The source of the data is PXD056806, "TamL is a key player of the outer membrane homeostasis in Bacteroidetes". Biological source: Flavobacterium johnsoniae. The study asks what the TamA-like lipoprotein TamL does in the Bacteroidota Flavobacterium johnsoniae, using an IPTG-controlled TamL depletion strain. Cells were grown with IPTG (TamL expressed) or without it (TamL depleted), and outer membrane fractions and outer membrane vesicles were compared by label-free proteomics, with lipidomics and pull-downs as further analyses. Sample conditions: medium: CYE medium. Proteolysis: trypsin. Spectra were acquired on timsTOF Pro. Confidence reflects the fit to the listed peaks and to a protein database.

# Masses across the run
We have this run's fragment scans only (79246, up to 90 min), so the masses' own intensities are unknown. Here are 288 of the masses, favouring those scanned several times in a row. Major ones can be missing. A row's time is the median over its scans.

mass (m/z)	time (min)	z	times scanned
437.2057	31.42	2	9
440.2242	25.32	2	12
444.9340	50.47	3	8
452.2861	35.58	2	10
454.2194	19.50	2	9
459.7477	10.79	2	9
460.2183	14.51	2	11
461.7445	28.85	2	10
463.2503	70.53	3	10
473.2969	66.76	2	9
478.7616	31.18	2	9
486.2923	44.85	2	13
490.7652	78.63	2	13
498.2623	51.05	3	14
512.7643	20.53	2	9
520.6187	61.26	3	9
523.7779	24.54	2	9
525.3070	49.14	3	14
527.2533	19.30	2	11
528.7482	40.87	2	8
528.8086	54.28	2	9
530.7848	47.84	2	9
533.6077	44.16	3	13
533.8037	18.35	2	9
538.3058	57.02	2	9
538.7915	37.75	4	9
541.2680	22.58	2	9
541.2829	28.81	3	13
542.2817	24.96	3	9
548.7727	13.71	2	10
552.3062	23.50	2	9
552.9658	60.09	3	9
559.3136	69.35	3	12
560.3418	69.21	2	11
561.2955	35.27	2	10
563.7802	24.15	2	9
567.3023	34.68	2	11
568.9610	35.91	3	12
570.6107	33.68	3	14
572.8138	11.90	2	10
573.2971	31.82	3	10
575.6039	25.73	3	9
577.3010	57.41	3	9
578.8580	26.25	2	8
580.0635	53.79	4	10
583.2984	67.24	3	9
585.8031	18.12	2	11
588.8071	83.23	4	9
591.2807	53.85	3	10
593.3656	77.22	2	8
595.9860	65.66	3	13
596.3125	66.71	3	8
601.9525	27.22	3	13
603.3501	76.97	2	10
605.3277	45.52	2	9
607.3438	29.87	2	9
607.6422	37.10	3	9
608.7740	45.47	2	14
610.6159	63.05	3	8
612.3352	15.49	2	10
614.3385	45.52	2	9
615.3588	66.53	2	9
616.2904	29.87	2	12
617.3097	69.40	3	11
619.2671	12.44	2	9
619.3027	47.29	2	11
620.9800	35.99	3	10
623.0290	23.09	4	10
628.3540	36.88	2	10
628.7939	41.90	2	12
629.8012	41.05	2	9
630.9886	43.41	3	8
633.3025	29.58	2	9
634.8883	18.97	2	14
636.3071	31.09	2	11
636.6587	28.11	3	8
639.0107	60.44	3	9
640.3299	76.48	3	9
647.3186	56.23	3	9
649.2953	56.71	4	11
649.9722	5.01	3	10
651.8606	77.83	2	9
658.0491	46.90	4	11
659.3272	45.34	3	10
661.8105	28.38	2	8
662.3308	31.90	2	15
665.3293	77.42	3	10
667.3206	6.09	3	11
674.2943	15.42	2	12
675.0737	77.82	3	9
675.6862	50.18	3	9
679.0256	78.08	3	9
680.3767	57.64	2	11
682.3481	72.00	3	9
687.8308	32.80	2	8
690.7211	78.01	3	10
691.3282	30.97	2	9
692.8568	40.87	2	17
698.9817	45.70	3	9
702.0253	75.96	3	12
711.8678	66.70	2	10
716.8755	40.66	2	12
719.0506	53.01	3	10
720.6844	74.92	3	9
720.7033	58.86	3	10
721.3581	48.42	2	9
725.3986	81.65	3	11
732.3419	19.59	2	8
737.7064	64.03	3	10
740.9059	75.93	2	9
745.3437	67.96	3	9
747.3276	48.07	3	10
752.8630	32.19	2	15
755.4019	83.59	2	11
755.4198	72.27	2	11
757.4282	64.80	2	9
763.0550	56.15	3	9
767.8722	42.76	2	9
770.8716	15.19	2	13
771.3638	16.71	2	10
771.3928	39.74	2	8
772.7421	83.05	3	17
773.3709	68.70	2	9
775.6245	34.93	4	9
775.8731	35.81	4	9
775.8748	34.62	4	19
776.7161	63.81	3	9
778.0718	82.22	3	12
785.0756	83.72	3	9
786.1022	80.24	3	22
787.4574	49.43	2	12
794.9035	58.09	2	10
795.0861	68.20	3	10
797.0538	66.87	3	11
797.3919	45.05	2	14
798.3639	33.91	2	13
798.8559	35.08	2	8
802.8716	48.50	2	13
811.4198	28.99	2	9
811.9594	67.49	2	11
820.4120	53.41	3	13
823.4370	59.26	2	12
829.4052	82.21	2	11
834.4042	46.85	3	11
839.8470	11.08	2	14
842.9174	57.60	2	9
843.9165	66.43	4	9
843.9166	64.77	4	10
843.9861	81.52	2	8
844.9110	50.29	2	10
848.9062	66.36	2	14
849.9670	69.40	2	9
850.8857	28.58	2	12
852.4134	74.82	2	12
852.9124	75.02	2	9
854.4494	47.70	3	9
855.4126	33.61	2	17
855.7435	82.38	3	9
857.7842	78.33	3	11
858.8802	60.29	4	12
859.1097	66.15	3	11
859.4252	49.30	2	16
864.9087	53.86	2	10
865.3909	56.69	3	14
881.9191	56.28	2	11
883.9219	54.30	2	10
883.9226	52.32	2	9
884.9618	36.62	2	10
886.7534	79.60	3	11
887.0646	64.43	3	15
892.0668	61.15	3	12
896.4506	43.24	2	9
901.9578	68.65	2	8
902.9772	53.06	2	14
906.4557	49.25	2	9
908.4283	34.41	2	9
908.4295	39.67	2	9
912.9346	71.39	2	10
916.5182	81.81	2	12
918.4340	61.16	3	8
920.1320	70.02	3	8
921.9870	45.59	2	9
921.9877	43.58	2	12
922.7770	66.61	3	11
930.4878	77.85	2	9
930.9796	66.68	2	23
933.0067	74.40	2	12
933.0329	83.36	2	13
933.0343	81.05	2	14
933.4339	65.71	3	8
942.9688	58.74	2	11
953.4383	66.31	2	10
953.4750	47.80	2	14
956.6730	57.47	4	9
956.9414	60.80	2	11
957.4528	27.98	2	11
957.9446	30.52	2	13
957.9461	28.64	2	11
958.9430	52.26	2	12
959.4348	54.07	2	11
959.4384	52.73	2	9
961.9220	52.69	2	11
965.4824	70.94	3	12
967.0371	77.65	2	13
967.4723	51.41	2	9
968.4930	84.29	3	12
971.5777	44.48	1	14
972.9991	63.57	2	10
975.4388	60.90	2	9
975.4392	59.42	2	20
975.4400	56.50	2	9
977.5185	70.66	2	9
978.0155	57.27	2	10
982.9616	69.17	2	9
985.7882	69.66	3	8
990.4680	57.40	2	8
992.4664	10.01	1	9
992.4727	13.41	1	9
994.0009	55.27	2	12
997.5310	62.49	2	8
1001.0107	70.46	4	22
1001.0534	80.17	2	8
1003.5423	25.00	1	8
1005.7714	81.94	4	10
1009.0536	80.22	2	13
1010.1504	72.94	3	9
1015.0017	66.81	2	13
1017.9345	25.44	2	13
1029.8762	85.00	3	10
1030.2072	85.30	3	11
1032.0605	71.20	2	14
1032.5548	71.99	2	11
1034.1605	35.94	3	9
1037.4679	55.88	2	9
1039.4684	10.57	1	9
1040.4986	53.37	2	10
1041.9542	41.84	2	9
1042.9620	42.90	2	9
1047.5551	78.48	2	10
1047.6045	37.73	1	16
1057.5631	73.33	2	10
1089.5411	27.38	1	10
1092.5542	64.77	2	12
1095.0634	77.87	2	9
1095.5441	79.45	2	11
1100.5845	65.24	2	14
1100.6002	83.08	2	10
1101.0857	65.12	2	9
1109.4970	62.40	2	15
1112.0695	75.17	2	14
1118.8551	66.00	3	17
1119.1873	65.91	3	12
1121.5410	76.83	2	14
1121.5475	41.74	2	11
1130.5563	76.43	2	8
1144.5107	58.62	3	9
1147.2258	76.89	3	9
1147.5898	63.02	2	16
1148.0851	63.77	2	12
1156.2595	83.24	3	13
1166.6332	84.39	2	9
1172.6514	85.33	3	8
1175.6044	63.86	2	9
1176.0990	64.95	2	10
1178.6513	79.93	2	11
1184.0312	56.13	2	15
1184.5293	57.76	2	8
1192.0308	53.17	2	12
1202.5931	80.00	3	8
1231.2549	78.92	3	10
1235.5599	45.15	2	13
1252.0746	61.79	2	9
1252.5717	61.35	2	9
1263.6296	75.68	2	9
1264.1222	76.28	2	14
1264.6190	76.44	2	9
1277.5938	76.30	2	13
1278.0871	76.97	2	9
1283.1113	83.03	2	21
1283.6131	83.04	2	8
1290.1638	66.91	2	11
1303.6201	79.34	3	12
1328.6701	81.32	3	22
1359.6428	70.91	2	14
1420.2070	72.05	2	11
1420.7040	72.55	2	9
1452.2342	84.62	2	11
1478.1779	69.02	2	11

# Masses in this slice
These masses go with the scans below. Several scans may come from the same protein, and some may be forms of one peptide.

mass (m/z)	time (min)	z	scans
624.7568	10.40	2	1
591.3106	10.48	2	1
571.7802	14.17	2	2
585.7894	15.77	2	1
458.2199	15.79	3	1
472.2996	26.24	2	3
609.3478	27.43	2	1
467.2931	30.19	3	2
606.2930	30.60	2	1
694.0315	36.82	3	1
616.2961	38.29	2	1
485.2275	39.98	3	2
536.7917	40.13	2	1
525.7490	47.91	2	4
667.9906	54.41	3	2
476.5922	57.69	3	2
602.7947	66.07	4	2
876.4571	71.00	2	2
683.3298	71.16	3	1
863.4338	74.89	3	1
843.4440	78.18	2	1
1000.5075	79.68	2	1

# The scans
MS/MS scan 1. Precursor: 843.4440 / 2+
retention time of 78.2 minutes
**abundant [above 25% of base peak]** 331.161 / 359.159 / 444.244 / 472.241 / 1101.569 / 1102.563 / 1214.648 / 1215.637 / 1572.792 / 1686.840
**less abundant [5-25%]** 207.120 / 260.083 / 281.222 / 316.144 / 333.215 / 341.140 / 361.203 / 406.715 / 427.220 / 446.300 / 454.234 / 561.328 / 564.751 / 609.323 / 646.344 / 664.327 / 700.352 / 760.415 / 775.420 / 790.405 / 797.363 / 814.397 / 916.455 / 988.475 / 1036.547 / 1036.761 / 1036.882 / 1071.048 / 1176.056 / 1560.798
Putative peptide: unidentified

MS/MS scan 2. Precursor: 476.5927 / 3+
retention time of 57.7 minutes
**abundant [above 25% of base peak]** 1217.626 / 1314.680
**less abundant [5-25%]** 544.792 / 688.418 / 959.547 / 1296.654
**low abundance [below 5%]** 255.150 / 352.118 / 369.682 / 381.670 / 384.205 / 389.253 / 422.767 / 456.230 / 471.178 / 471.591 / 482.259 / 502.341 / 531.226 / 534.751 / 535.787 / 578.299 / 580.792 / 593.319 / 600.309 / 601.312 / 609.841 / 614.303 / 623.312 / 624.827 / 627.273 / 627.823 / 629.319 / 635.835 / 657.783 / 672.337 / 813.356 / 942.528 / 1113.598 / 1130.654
Putative peptide: LPEEDRWITLR (0.99)
Protein: Large ribosomal subunit protein bL28 (rpmB, A5F9Z1)
Fragment assignments:
| m/z | ion |
|---|---|
| 1314.680 | y10 |
| 1217.626 | y9 |
| 544.792 | y8(2+) |
| 1296.654 | y10-18 |
| 959.547 | y7 |
| 688.418 | y5 |
| 389.253 | y3 |
| 627.273 | internal PEEDR |
| 600.309 | y9-18(2+) |
| 471.178 | internal PEED |
| 535.787 | y8-18(2+) |
| 813.356 | internal PEEDRW |
| 422.767 | y6(2+) |
| 502.341 | y4 |
| 942.528 | y7-17 |

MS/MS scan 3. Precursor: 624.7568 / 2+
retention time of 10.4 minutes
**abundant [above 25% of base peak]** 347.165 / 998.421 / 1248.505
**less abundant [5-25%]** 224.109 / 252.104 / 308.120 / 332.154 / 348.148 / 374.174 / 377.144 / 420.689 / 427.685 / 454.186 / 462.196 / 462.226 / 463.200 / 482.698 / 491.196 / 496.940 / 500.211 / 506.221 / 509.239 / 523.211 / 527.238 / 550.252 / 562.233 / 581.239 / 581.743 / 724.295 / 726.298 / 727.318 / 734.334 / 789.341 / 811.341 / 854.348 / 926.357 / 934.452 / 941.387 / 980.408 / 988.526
Putative peptide: unknown

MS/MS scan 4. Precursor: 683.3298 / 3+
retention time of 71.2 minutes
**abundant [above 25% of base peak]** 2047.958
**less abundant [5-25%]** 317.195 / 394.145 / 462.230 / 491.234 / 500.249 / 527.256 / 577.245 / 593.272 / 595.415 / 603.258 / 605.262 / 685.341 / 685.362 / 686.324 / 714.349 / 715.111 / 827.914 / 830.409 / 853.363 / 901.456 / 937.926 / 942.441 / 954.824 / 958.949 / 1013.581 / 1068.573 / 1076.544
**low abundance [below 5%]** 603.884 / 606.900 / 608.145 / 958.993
Putative peptide: MDFNLTEEHLMIQQ(+0.98)AAR (0.40); else MDFNLTEEHLMIQ(+0.98)QAAR (0.30)
The peaks do not settle the modification site.
Protein: Cyclohex-1-ene-1-carbonyl-CoA dehydrogenase (SAMN05444388_103441, A0A1M5LF86), if the peptide is right
Fragment assignments for the first candidate:
| m/z | ion |
|---|---|
| 2047.958 | p |
| 901.456 | y15(2+) |
| 827.914 | y14(2+) |
| 958.949 | y16(2+) |
| 394.145 | b3 |
| 714.349 | y12(2+) |
| 603.258 | b5-18 |
| 317.195 | y3 |
| 1068.573 | y9 |

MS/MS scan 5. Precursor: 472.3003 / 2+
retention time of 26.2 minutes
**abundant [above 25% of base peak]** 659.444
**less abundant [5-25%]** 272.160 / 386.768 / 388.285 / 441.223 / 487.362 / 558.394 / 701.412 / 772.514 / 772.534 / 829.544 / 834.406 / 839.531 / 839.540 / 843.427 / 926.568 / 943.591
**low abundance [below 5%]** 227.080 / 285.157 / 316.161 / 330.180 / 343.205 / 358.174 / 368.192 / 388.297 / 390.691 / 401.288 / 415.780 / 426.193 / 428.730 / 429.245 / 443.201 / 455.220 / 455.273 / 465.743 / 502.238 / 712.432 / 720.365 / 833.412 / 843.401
Putative peptide: NGITAVLKK (0.99)
Protein: Large ribosomal subunit protein bL28 (rpmB, A5F9Z1)
Fragment assignments:
| m/z | ion |
|---|---|
| 659.444 | y6 |
| 558.394 | y5 |
| 829.544 | y8 |
| 943.591 | p |
| 487.362 | y4 |
| 272.160 | internal GIT |
| 772.534 | y7 |
| 386.768 | y7(2+) |
| 285.157 | b3 |
| 388.297 | y3 |
| 368.192 | b4-18 |

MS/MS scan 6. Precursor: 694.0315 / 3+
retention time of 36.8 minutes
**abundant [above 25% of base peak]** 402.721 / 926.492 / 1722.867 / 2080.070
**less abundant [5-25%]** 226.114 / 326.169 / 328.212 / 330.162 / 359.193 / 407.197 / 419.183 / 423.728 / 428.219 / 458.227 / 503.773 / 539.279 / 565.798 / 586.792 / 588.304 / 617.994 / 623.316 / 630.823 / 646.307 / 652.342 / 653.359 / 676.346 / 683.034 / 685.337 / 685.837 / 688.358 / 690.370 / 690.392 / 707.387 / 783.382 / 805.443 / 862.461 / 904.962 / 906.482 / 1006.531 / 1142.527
Putative peptide: TQKPYVEVETTPQKFER (0.90)
Protein: HlyD family secretion protein (SAMN05444388_101243, A0A1M5G416)
Fragment assignments:
| m/z | ion |
|---|---|
| 2080.070 | p |
| 1722.867 | y14 |
| 402.721 | y6(2+) |
| 423.728 | b7(2+) |
| 688.358 | p-17(3+) |
| 503.773 | y8(2+) |
| 588.304 | b10(2+) |
| 690.370 | y5-17 |
| 707.387 | y5 |
| 1006.531 | y8 |
| 226.114 | y3(2+) |

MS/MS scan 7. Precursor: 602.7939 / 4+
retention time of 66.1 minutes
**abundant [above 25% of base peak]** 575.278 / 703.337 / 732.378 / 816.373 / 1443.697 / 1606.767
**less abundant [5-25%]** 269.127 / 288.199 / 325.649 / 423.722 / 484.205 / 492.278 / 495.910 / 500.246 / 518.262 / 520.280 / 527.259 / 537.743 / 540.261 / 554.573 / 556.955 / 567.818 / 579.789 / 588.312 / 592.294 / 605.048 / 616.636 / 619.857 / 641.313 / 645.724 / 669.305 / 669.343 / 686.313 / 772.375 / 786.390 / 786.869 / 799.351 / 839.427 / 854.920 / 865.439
Putative peptide: IGHTMEFEQIKEYVQGDDLR (0.99)
Protein: Uncharacterized conserved protein, DUF58 family, contains vWF domain (SAMN05444388_10635, A0A1M7C4R7)
Fragment assignments:
| m/z | ion |
|---|---|
| 575.278 | y5 |
| 1443.697 | b12 |
| 703.337 | y6 |
| 816.373 | b7 |
| 1606.767 | b13 |
| 732.378 | y12(2+) |
| 686.313 | y6-17 |
| 520.280 | internal KEYV |
| 288.199 | y2 |
| 641.313 | a6 |
| 518.262 | y4 |
| 540.261 | b5 |
| 669.305 | b6 |
| 500.246 | y4-18 |

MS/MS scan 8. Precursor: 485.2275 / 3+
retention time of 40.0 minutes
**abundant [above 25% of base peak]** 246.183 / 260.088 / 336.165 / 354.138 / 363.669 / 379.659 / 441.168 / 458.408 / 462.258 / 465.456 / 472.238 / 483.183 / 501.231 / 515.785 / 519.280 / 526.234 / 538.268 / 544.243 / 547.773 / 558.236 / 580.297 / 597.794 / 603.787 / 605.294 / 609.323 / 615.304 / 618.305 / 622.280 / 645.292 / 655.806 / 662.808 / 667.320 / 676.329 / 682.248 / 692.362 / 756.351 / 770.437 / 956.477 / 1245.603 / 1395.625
Putative peptide: GSDTHSLM(+15.99)FTDVK (0.99)
Protein: Cyclohex-1-ene-1-carbonyl-CoA dehydrogenase (SAMN05444388_103441, A0A1M5LF86)
Fragment assignments:
| m/z | ion |
|---|---|
| 609.323 | y5 |
| 692.362 | y6-64 |
| 462.258 | y4 |
| 756.351 | y6 |
| 956.477 | y8 |
| 597.794 | y10(2+) |
| 538.268 | y9-18(2+) |
| 260.088 | b3 |
| 246.183 | y2 |

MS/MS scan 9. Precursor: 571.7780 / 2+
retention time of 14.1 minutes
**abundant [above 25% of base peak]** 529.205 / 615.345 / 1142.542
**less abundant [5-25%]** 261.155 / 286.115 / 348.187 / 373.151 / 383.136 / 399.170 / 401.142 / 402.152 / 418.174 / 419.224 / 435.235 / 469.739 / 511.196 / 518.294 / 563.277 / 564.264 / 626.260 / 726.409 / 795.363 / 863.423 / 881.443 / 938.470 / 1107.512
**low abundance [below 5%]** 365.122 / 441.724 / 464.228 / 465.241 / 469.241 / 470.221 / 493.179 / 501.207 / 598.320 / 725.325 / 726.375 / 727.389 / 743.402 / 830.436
Putative peptide: none found

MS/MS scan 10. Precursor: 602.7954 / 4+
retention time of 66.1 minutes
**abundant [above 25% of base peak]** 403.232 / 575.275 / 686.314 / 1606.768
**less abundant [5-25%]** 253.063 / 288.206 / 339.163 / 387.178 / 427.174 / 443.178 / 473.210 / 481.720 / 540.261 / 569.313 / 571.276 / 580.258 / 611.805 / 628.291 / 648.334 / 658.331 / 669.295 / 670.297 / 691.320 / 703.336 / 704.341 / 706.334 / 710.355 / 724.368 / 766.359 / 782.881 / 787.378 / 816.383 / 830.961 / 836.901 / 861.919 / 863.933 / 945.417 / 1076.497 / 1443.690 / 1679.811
Same precursor as scan 7 and at about the same time. Recurring here: that scan's b5, b6, b7, b12, b13, y2, y5 and y6.
Putative peptide: IGHTMEFEQIKEYVQGDDLR (0.99)
Protein: Uncharacterized conserved protein, DUF58 family, contains vWF domain (SAMN05444388_10635, A0A1M7C4R7)
Fragment assignments:
| m/z | ion |
|---|---|
| 575.275 | y5 |
| 1606.768 | b13 |
| 686.314 | y6-17 |
| 403.232 | y3 |
| 1443.690 | b12 |
| 473.210 | b8(2+) |
| 703.336 | y6 |
| 288.206 | y2 |
| 816.383 | b7 |
| 945.417 | b8 |
| 427.174 | internal GHTM |
| 540.261 | b5 |
| 611.805 | y10(2+) |
| 1076.497 | y9-18 |
| 861.919 | y14-17(2+) |
| 669.295 | b6 |

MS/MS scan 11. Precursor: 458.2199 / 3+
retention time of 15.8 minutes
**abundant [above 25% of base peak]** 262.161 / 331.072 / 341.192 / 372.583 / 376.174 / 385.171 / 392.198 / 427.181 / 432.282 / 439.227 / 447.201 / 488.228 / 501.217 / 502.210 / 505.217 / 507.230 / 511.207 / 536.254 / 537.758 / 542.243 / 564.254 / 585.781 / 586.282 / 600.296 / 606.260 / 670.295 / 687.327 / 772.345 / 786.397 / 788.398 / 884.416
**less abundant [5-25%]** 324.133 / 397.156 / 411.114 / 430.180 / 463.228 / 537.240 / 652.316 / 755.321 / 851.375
Putative peptide: AMVGNNVSHAMNK (0.99)
Protein: Large ribosomal subunit protein bL28 (rpmB, A5F9Z1)
Fragment assignments:
| m/z | ion |
|---|---|
| 392.198 | y3 |
| 536.254 | y10(2+) |
| 687.327 | y6 |
| 586.282 | y11(2+)+i |
| 786.397 | y7 |
| 585.781 | y11(2+) |
| 427.181 | internal SHAM |
| 670.295 | y6-17 |
| 447.201 | b9-17(2+) |
| 600.296 | y5 |
| 463.228 | y4 |

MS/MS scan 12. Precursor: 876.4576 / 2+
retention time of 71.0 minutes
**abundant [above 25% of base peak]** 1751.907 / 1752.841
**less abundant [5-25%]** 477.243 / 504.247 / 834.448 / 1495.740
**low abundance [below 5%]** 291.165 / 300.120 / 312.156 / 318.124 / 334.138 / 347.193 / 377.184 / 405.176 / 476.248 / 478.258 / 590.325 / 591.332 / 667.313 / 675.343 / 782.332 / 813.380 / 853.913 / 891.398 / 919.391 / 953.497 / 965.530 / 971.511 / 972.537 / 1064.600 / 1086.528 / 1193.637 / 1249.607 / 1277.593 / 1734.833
Putative peptide: TDTIQEVYDKVIAEK (0.90)
Protein: Uncharacterized conserved protein, DUF58 family, contains vWF domain (SAMN05444388_10635, A0A1M7C4R7)
Fragment assignments:
| m/z | ion |
|---|---|
| 1751.907 | p |
| 1064.600 | y9 |
| 300.120 | b3-18 |
| 965.530 | y8 |
| 318.124 | b3 |
| 347.193 | y3 |
| 1193.637 | y10 |
Likely interfering peptide: AGEFVYDHPFLWGSK, charge 2, m/z 876.92; its peaks: y3 291.165, b4 405.176, y4 477.243, b5 504.247, y5 590.325, b7 782.332, y7 834.448, b8 919.391, y8 971.511, y10 1249.607, y12 1495.740

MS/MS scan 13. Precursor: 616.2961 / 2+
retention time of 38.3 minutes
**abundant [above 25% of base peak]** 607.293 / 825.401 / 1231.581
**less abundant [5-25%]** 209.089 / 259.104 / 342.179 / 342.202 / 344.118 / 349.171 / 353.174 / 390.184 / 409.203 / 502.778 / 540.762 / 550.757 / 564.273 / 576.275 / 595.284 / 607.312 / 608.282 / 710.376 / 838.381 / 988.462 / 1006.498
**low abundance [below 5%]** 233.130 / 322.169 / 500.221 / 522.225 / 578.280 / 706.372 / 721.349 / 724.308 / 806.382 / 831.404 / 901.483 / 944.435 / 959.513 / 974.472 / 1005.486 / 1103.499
Putative peptide: DKYDFTLSDK (0.90)
Protein: Beta-xylanase (SAMN05444388_12214, A0A1M5W1K5)
Fragment assignments:
| m/z | ion |
|---|---|
| 1231.581 | p |
| 825.401 | y7 |
| 607.293 | p-18(2+) |
| 988.462 | y8 |
| 710.376 | y6 |
| 349.171 | y3 |
| 522.225 | b4 |

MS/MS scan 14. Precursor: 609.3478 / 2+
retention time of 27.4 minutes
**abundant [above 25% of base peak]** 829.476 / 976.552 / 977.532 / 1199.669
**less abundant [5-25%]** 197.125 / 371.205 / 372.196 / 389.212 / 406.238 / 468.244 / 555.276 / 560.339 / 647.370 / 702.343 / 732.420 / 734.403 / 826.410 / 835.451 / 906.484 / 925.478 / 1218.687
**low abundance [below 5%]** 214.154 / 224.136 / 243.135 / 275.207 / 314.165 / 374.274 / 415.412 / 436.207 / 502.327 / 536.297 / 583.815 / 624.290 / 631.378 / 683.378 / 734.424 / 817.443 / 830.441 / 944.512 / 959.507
Putative peptide: QIFPTEQVKK (0.99)
Protein: Cyclohex-1-ene-1-carbonyl-CoA dehydrogenase (SAMN05444388_103441, A0A1M5LF86)
Fragment assignments:
| m/z | ion |
|---|---|
| 829.476 | y7 |
| 976.552 | y8 |
| 389.212 | b3 |
| 555.276 | internal PTEQV |
| 826.410 | b7-18 |
| 732.420 | y6 |
| 371.205 | b3-18 |
| 406.238 | y7-18(2+) |
| 372.196 | b3-17 |
| 925.478 | b8-18 |
| 959.507 | y8-17 |
| 631.378 | y5 |
| 374.274 | y3 |
| 224.136 | b2-18 |
| 502.327 | y4 |
| 275.207 | y2 |
| 536.297 | b9(2+) |
| 214.154 | a2 |

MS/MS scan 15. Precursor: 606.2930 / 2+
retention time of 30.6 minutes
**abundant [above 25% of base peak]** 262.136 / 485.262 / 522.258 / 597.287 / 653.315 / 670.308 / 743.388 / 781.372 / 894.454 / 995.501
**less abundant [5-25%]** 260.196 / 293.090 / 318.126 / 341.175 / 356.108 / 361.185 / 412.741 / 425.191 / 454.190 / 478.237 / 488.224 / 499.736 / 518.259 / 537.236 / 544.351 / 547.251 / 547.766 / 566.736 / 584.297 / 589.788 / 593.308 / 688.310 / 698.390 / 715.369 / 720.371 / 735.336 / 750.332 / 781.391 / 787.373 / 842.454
Putative peptide: TDTIQEVYDK (0.99)
Protein: Uncharacterized conserved protein, DUF58 family, contains vWF domain (SAMN05444388_10635, A0A1M7C4R7)
Fragment assignments:
| m/z | ion |
|---|---|
| 995.501 | y8 |
| 781.372 | y6 |
| 653.315 | y5 |
| 597.287 | p-18(2+) |
| 894.454 | y7 |
| 262.136 | y2 |
| 670.308 | b6-18 |
| 318.126 | b3 |
| 547.251 | y9-17(2+) |
| 688.310 | b6 |
| 787.373 | b7 |

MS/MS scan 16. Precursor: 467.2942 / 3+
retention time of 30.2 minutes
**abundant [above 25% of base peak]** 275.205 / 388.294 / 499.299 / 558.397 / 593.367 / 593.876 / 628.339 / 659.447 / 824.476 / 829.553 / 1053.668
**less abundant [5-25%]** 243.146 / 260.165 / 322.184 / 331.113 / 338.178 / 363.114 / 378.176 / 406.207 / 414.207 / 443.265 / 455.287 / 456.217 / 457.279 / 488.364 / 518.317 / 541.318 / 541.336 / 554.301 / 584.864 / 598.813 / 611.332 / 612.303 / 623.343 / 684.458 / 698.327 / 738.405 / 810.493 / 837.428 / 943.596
Against scan 5, the neutral mass is about 456.27 Da heavier. Shared peaks include that scan's y3, y5, y6 and y8.
Putative peptide: TINKNGITAVLKK (0.99)
Protein: Large ribosomal subunit protein bL28 (rpmB, A5F9Z1)
Fragment assignments:
| m/z | ion |
|---|---|
| 659.447 | y6 |
| 628.339 | b6 |
| 824.476 | b8-18 |
| 558.397 | y5 |
| 275.205 | y2 |
| 1053.668 | y10-18 |
| 593.367 | y11(2+) |
| 829.553 | y8 |
| 388.294 | y3 |
| 414.207 | internal NKNG |
| 584.864 | y11-17(2+) |
| 243.146 | internal NK |
| 554.301 | b5-17 |
| 943.596 | y9 |
| 457.279 | b4 |

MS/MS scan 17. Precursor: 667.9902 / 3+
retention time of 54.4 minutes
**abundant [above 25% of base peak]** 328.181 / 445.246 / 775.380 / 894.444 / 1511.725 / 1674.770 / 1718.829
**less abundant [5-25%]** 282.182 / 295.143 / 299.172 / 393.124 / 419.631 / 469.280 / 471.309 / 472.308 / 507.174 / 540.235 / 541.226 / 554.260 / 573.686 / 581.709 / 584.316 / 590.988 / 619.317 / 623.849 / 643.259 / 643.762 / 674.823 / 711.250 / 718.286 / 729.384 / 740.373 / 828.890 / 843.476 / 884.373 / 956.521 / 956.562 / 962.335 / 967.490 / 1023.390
Putative peptide: VDLYYNDYNIEEPAKR (0.90)
Protein: Beta-xylanase (SAMN05444388_12214, A0A1M5W1K5)
Fragment assignments:
| m/z | ion |
|---|---|
| 1511.725 | y12 |
| 1674.770 | y13 |
| 328.181 | b3 |
| 894.444 | y14(2+) |
| 956.521 | y8 |
| 729.384 | y6 |
| 674.823 | y11(2+) |
| 471.309 | y4 |
| 828.890 | y13-18(2+) |
| 554.260 | internal LYYN |

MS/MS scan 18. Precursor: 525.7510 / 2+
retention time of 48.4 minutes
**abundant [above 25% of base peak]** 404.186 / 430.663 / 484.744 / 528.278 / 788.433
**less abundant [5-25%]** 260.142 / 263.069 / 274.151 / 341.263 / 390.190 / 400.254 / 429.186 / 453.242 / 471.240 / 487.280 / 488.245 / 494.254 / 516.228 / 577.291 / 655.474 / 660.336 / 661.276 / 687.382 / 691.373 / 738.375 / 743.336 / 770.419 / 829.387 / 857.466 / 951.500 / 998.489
Putative peptide: DM(+15.99)PGFSVGPK (0.90)
Protein: Cyclohex-1-ene-1-carbonyl-CoA dehydrogenase (SAMN05444388_103441, A0A1M5LF86)
Fragment assignments:
| m/z | ion |
|---|---|
| 788.433 | y8 |
| 487.280 | y5 |
| 743.336 | b8-64 |
| 263.069 | b2 |
| 691.373 | y7 |
| 770.419 | y8-18 |
| 400.254 | y4 |

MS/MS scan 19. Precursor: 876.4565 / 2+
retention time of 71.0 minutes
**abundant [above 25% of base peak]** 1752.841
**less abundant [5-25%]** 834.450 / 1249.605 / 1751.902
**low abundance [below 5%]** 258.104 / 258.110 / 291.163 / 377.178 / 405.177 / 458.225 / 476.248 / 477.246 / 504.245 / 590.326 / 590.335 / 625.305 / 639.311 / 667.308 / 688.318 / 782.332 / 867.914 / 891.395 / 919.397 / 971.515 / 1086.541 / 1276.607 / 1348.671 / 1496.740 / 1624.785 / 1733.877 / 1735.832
Putative peptide: TDTIQEVYDKVIAEK (0.60)
Protein: Uncharacterized conserved protein, DUF58 family, contains vWF domain (SAMN05444388_10635, A0A1M7C4R7), if the peptide is right
Fragment assignments:
| m/z | ion |
|---|---|
| 1751.902 | p |
| 688.318 | b6 |
Likely interfering peptide: AGEFVYDHPFLWGSK, charge 2, m/z 876.92; its peaks: b3 258.110, b4 405.177, y4 477.246, b5 504.245, y5 590.326, b6 667.308, b7 782.332, y7 834.450, b8 919.397, y8 971.515, y9 1086.541, y10 1249.605, b11 1276.607, y11 1348.671, y13 1624.785

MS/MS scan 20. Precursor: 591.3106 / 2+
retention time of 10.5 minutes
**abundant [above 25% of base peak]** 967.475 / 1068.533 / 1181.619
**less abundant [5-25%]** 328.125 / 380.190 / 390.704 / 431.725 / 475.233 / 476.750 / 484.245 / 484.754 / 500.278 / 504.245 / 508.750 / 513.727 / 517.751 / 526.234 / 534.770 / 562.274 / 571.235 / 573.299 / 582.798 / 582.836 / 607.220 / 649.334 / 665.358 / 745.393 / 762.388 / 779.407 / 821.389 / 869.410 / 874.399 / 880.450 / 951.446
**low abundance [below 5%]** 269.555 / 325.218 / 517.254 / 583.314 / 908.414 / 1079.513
Putative peptide: ITSTNFENKK (0.99)
Protein: Transcriptional regulator, HxlR family (Fjoh_3816, A5FD94)
Fragment assignments:
| m/z | ion |
|---|---|
| 1181.619 | p |
| 967.475 | y8 |
| 1068.533 | y9 |
| 582.798 | p-17(2+) |
| 880.450 | y7 |
| 534.770 | y9(2+) |
| 484.245 | y8(2+) |
| 762.388 | y6-17 |
| 665.358 | y5 |
| 779.407 | y6 |
| 431.725 | y7-18(2+) |
| 475.233 | y8-18(2+) |
| 500.278 | y4-18 |
| 517.254 | b5 |

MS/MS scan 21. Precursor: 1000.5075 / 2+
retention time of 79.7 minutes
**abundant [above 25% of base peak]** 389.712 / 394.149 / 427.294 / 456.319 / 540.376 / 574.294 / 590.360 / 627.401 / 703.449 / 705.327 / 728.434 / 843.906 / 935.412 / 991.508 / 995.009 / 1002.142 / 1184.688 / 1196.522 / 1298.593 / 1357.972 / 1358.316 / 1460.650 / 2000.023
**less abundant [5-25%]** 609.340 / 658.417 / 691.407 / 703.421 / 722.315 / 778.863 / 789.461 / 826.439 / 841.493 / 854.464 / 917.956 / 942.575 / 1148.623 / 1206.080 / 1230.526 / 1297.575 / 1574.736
Putative peptide: SLIILYTNFETMDGLNR (0.99)
Protein: Uncharacterized conserved protein, DUF58 family, contains vWF domain (SAMN05444388_10635, A0A1M7C4R7)
Fragment assignments:
| m/z | ion |
|---|---|
| 991.508 | p-18(2+) |
| 540.376 | b5 |
| 705.327 | y6 |
| 1460.650 | y12 |
| 427.294 | b4 |
| 574.294 | y5 |
| 935.412 | y8 |
| 1196.522 | y10 |
| 703.449 | b6 |
| 843.906 | y14(2+) |
| 722.315 | y12-17(2+) |
| 778.863 | y13-17(2+) |
| 1297.575 | y11 |

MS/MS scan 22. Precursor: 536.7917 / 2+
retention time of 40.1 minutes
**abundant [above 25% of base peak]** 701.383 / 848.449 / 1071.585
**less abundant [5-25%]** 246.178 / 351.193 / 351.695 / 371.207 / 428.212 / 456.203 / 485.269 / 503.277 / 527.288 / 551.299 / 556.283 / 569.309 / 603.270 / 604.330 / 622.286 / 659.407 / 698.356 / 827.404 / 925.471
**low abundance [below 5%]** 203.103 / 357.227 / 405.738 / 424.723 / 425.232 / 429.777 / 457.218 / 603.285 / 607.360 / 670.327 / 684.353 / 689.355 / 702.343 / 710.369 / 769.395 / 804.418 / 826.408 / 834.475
Putative peptide: (-17.03)-QIFPTEQVK (0.90)
Protein: Cyclohex-1-ene-1-carbonyl-CoA dehydrogenase (SAMN05444388_103441, A0A1M5LF86)
Fragment assignments:
| m/z | ion |
|---|---|
| 701.383 | y6 |
| 848.449 | y7 |
| 604.330 | y5 |
| 827.404 | b7 |
| 503.277 | y4 |
| 485.269 | y4-18 |
| 351.193 | y6(2+) |
| 246.178 | y2 |
| 684.353 | y6-17 |
| 424.723 | y7(2+) |

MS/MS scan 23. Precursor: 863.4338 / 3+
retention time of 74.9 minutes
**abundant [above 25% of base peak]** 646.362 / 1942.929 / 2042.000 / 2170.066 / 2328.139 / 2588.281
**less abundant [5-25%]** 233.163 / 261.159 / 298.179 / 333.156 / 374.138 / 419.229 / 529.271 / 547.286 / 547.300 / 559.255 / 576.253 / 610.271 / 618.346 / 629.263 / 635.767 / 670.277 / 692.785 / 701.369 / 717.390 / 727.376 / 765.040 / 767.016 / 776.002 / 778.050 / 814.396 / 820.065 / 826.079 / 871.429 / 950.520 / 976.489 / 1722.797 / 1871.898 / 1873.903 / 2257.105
Putative peptide: LFASQVAMDTAVEAVQIHGGN(-17.03)GYVK (0.30)
Protein: Cyclohex-1-ene-1-carbonyl-CoA dehydrogenase (SAMN05444388_103441, A0A1M5LF86), if the peptide is right
Fragment assignments:
| m/z | ion |
|---|---|
| 1942.929 | y19 |
| 2042.000 | y20 |
| 2328.139 | y23 |
| 2588.281 | p |
| 2170.066 | y21 |
| 646.362 | b6 |
| 547.286 | b5 |
| 529.271 | b5-18 |
| 2257.105 | y22 |
| 233.163 | a2 |
| 1871.898 | y18 |
| 727.376 | y14(2+) |
| 976.489 | b19-17(2+) |
| 419.229 | b4 |
| 717.390 | b7 |
| 814.396 | y8 |
| 261.159 | b2 |

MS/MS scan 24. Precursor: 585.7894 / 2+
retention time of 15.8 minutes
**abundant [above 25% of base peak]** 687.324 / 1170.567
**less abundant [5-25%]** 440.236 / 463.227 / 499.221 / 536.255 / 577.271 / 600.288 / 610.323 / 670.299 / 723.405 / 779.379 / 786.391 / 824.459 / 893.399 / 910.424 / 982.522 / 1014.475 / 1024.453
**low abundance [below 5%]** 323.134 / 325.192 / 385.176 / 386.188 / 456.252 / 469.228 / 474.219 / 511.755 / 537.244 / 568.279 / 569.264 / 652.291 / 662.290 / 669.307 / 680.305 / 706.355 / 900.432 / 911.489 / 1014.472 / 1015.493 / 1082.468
Compared with scan 11, this peptide measures about 202.07 Da lighter. The peaks in common include that scan's y4, y5, y6, y7 and y10(2+).
Putative peptide: VGNNVSHAMNK (0.99)
Protein: Large ribosomal subunit protein bL28 (rpmB, A5F9Z1)
Fragment assignments:
| m/z | ion |
|---|---|
| 1170.567 | p |
| 687.324 | y6 |
| 786.391 | y7 |
| 577.271 | p-17(2+) |
| 1014.475 | y9 |
| 536.255 | y10(2+) |
| 600.288 | y5 |
| 779.379 | b8 |
| 463.227 | y4 |
| 670.299 | y6-17 |
| 910.424 | b9 |
| 499.221 | y9-17(2+) |
| 893.399 | b9-17 |
| 1024.453 | b10 |
| 669.307 | y6-18 |
| 385.176 | b4 |
| 900.432 | y8 |

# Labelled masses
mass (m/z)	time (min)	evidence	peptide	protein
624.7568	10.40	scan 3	unlabelled	-
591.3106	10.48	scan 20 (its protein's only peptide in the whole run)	ITSTNFENKK	Transcriptional regulator, HxlR family (A5FD94) (rests on one peptide)
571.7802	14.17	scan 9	unlabelled	-
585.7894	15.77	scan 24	VGNNVSHAMNK	rpmB
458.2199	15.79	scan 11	AMVGNNVSHAMNK	rpmB
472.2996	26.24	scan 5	NGITAVLKK	rpmB
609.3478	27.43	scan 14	QIFPTEQVKK	Cyclohex-1-ene-1-carbonyl-CoA dehydrogenase (A0A1M5LF86)
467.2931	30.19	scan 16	TINKNGITAVLKK	rpmB
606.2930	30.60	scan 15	TDTIQEVYDK	Uncharacterized conserved protein, DUF58 family, contains vWF domain (A0A1M7C4R7)
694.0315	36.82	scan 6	TQKPYVEVETTPQKFER	HlyD family secretion protein (A0A1M5G416)
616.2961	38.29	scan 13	DKYDFTLSDK	Beta-xylanase (A0A1M5W1K5)
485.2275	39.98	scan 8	GSDTHSLM(+15.99)FTDVK	Cyclohex-1-ene-1-carbonyl-CoA dehydrogenase (A0A1M5LF86)
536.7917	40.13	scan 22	(-17.03)-QIFPTEQVK	Cyclohex-1-ene-1-carbonyl-CoA dehydrogenase (A0A1M5LF86)
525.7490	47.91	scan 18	DM(+15.99)PGFSVGPK	Cyclohex-1-ene-1-carbonyl-CoA dehydrogenase (A0A1M5LF86)
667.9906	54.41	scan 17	VDLYYNDYNIEEPAKR	Beta-xylanase (A0A1M5W1K5)
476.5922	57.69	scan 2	LPEEDRWITLR	rpmB
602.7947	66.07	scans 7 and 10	IGHTMEFEQIKEYVQGDDLR	Uncharacterized conserved protein, DUF58 family, contains vWF domain (A0A1M7C4R7)
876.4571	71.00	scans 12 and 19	TDTIQEVYDKVIAEK	Uncharacterized conserved protein, DUF58 family, contains vWF domain (A0A1M7C4R7)
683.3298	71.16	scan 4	MDFNLTEEHLMIQQ(+0.98)AAR (only a guess)	Cyclohex-1-ene-1-carbonyl-CoA dehydrogenase (A0A1M5LF86), if the peptide is right
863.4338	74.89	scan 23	LFASQVAMDTAVEAVQIHGGN(-17.03)GYVK (only a guess)	Cyclohex-1-ene-1-carbonyl-CoA dehydrogenase (A0A1M5LF86), if the peptide is right
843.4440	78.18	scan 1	unlabelled	-
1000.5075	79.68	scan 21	SLIILYTNFETMDGLNR	Uncharacterized conserved protein, DUF58 family, contains vWF domain (A0A1M7C4R7)

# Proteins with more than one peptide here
- Scans 2, 5, 11, 16 and 24: 5 peptides of Large ribosomal subunit protein bL28 (rpmB, A5F9Z1). These scans cover residues 12-24, 40-50 and 58-70 of its 78 residues.
- Scans 7, 10, 12, 15 and 21: 4 peptides of Uncharacterized conserved protein, DUF58 family, contains vWF domain (SAMN05444388_10635, A0A1M7C4R7). These scans cover residues 195-214, 337-353 and 385-399 of its 443 residues. Scan 19 may belong here too.
- Scans 8, 14, 18 and 22: 4 peptides of Cyclohex-1-ene-1-carbonyl-CoA dehydrogenase (SAMN05444388_103441, A0A1M5LF86). These scans cover residues 35-44, 189-198 and 206-218 of its 380 residues. Scans 4 and 23 may belong here too.
- Scans 13 and 17: 2 peptides of Beta-xylanase (SAMN05444388_12214, A0A1M5W1K5). These scans cover residues 81-90 and 189-204 of its 369 residues.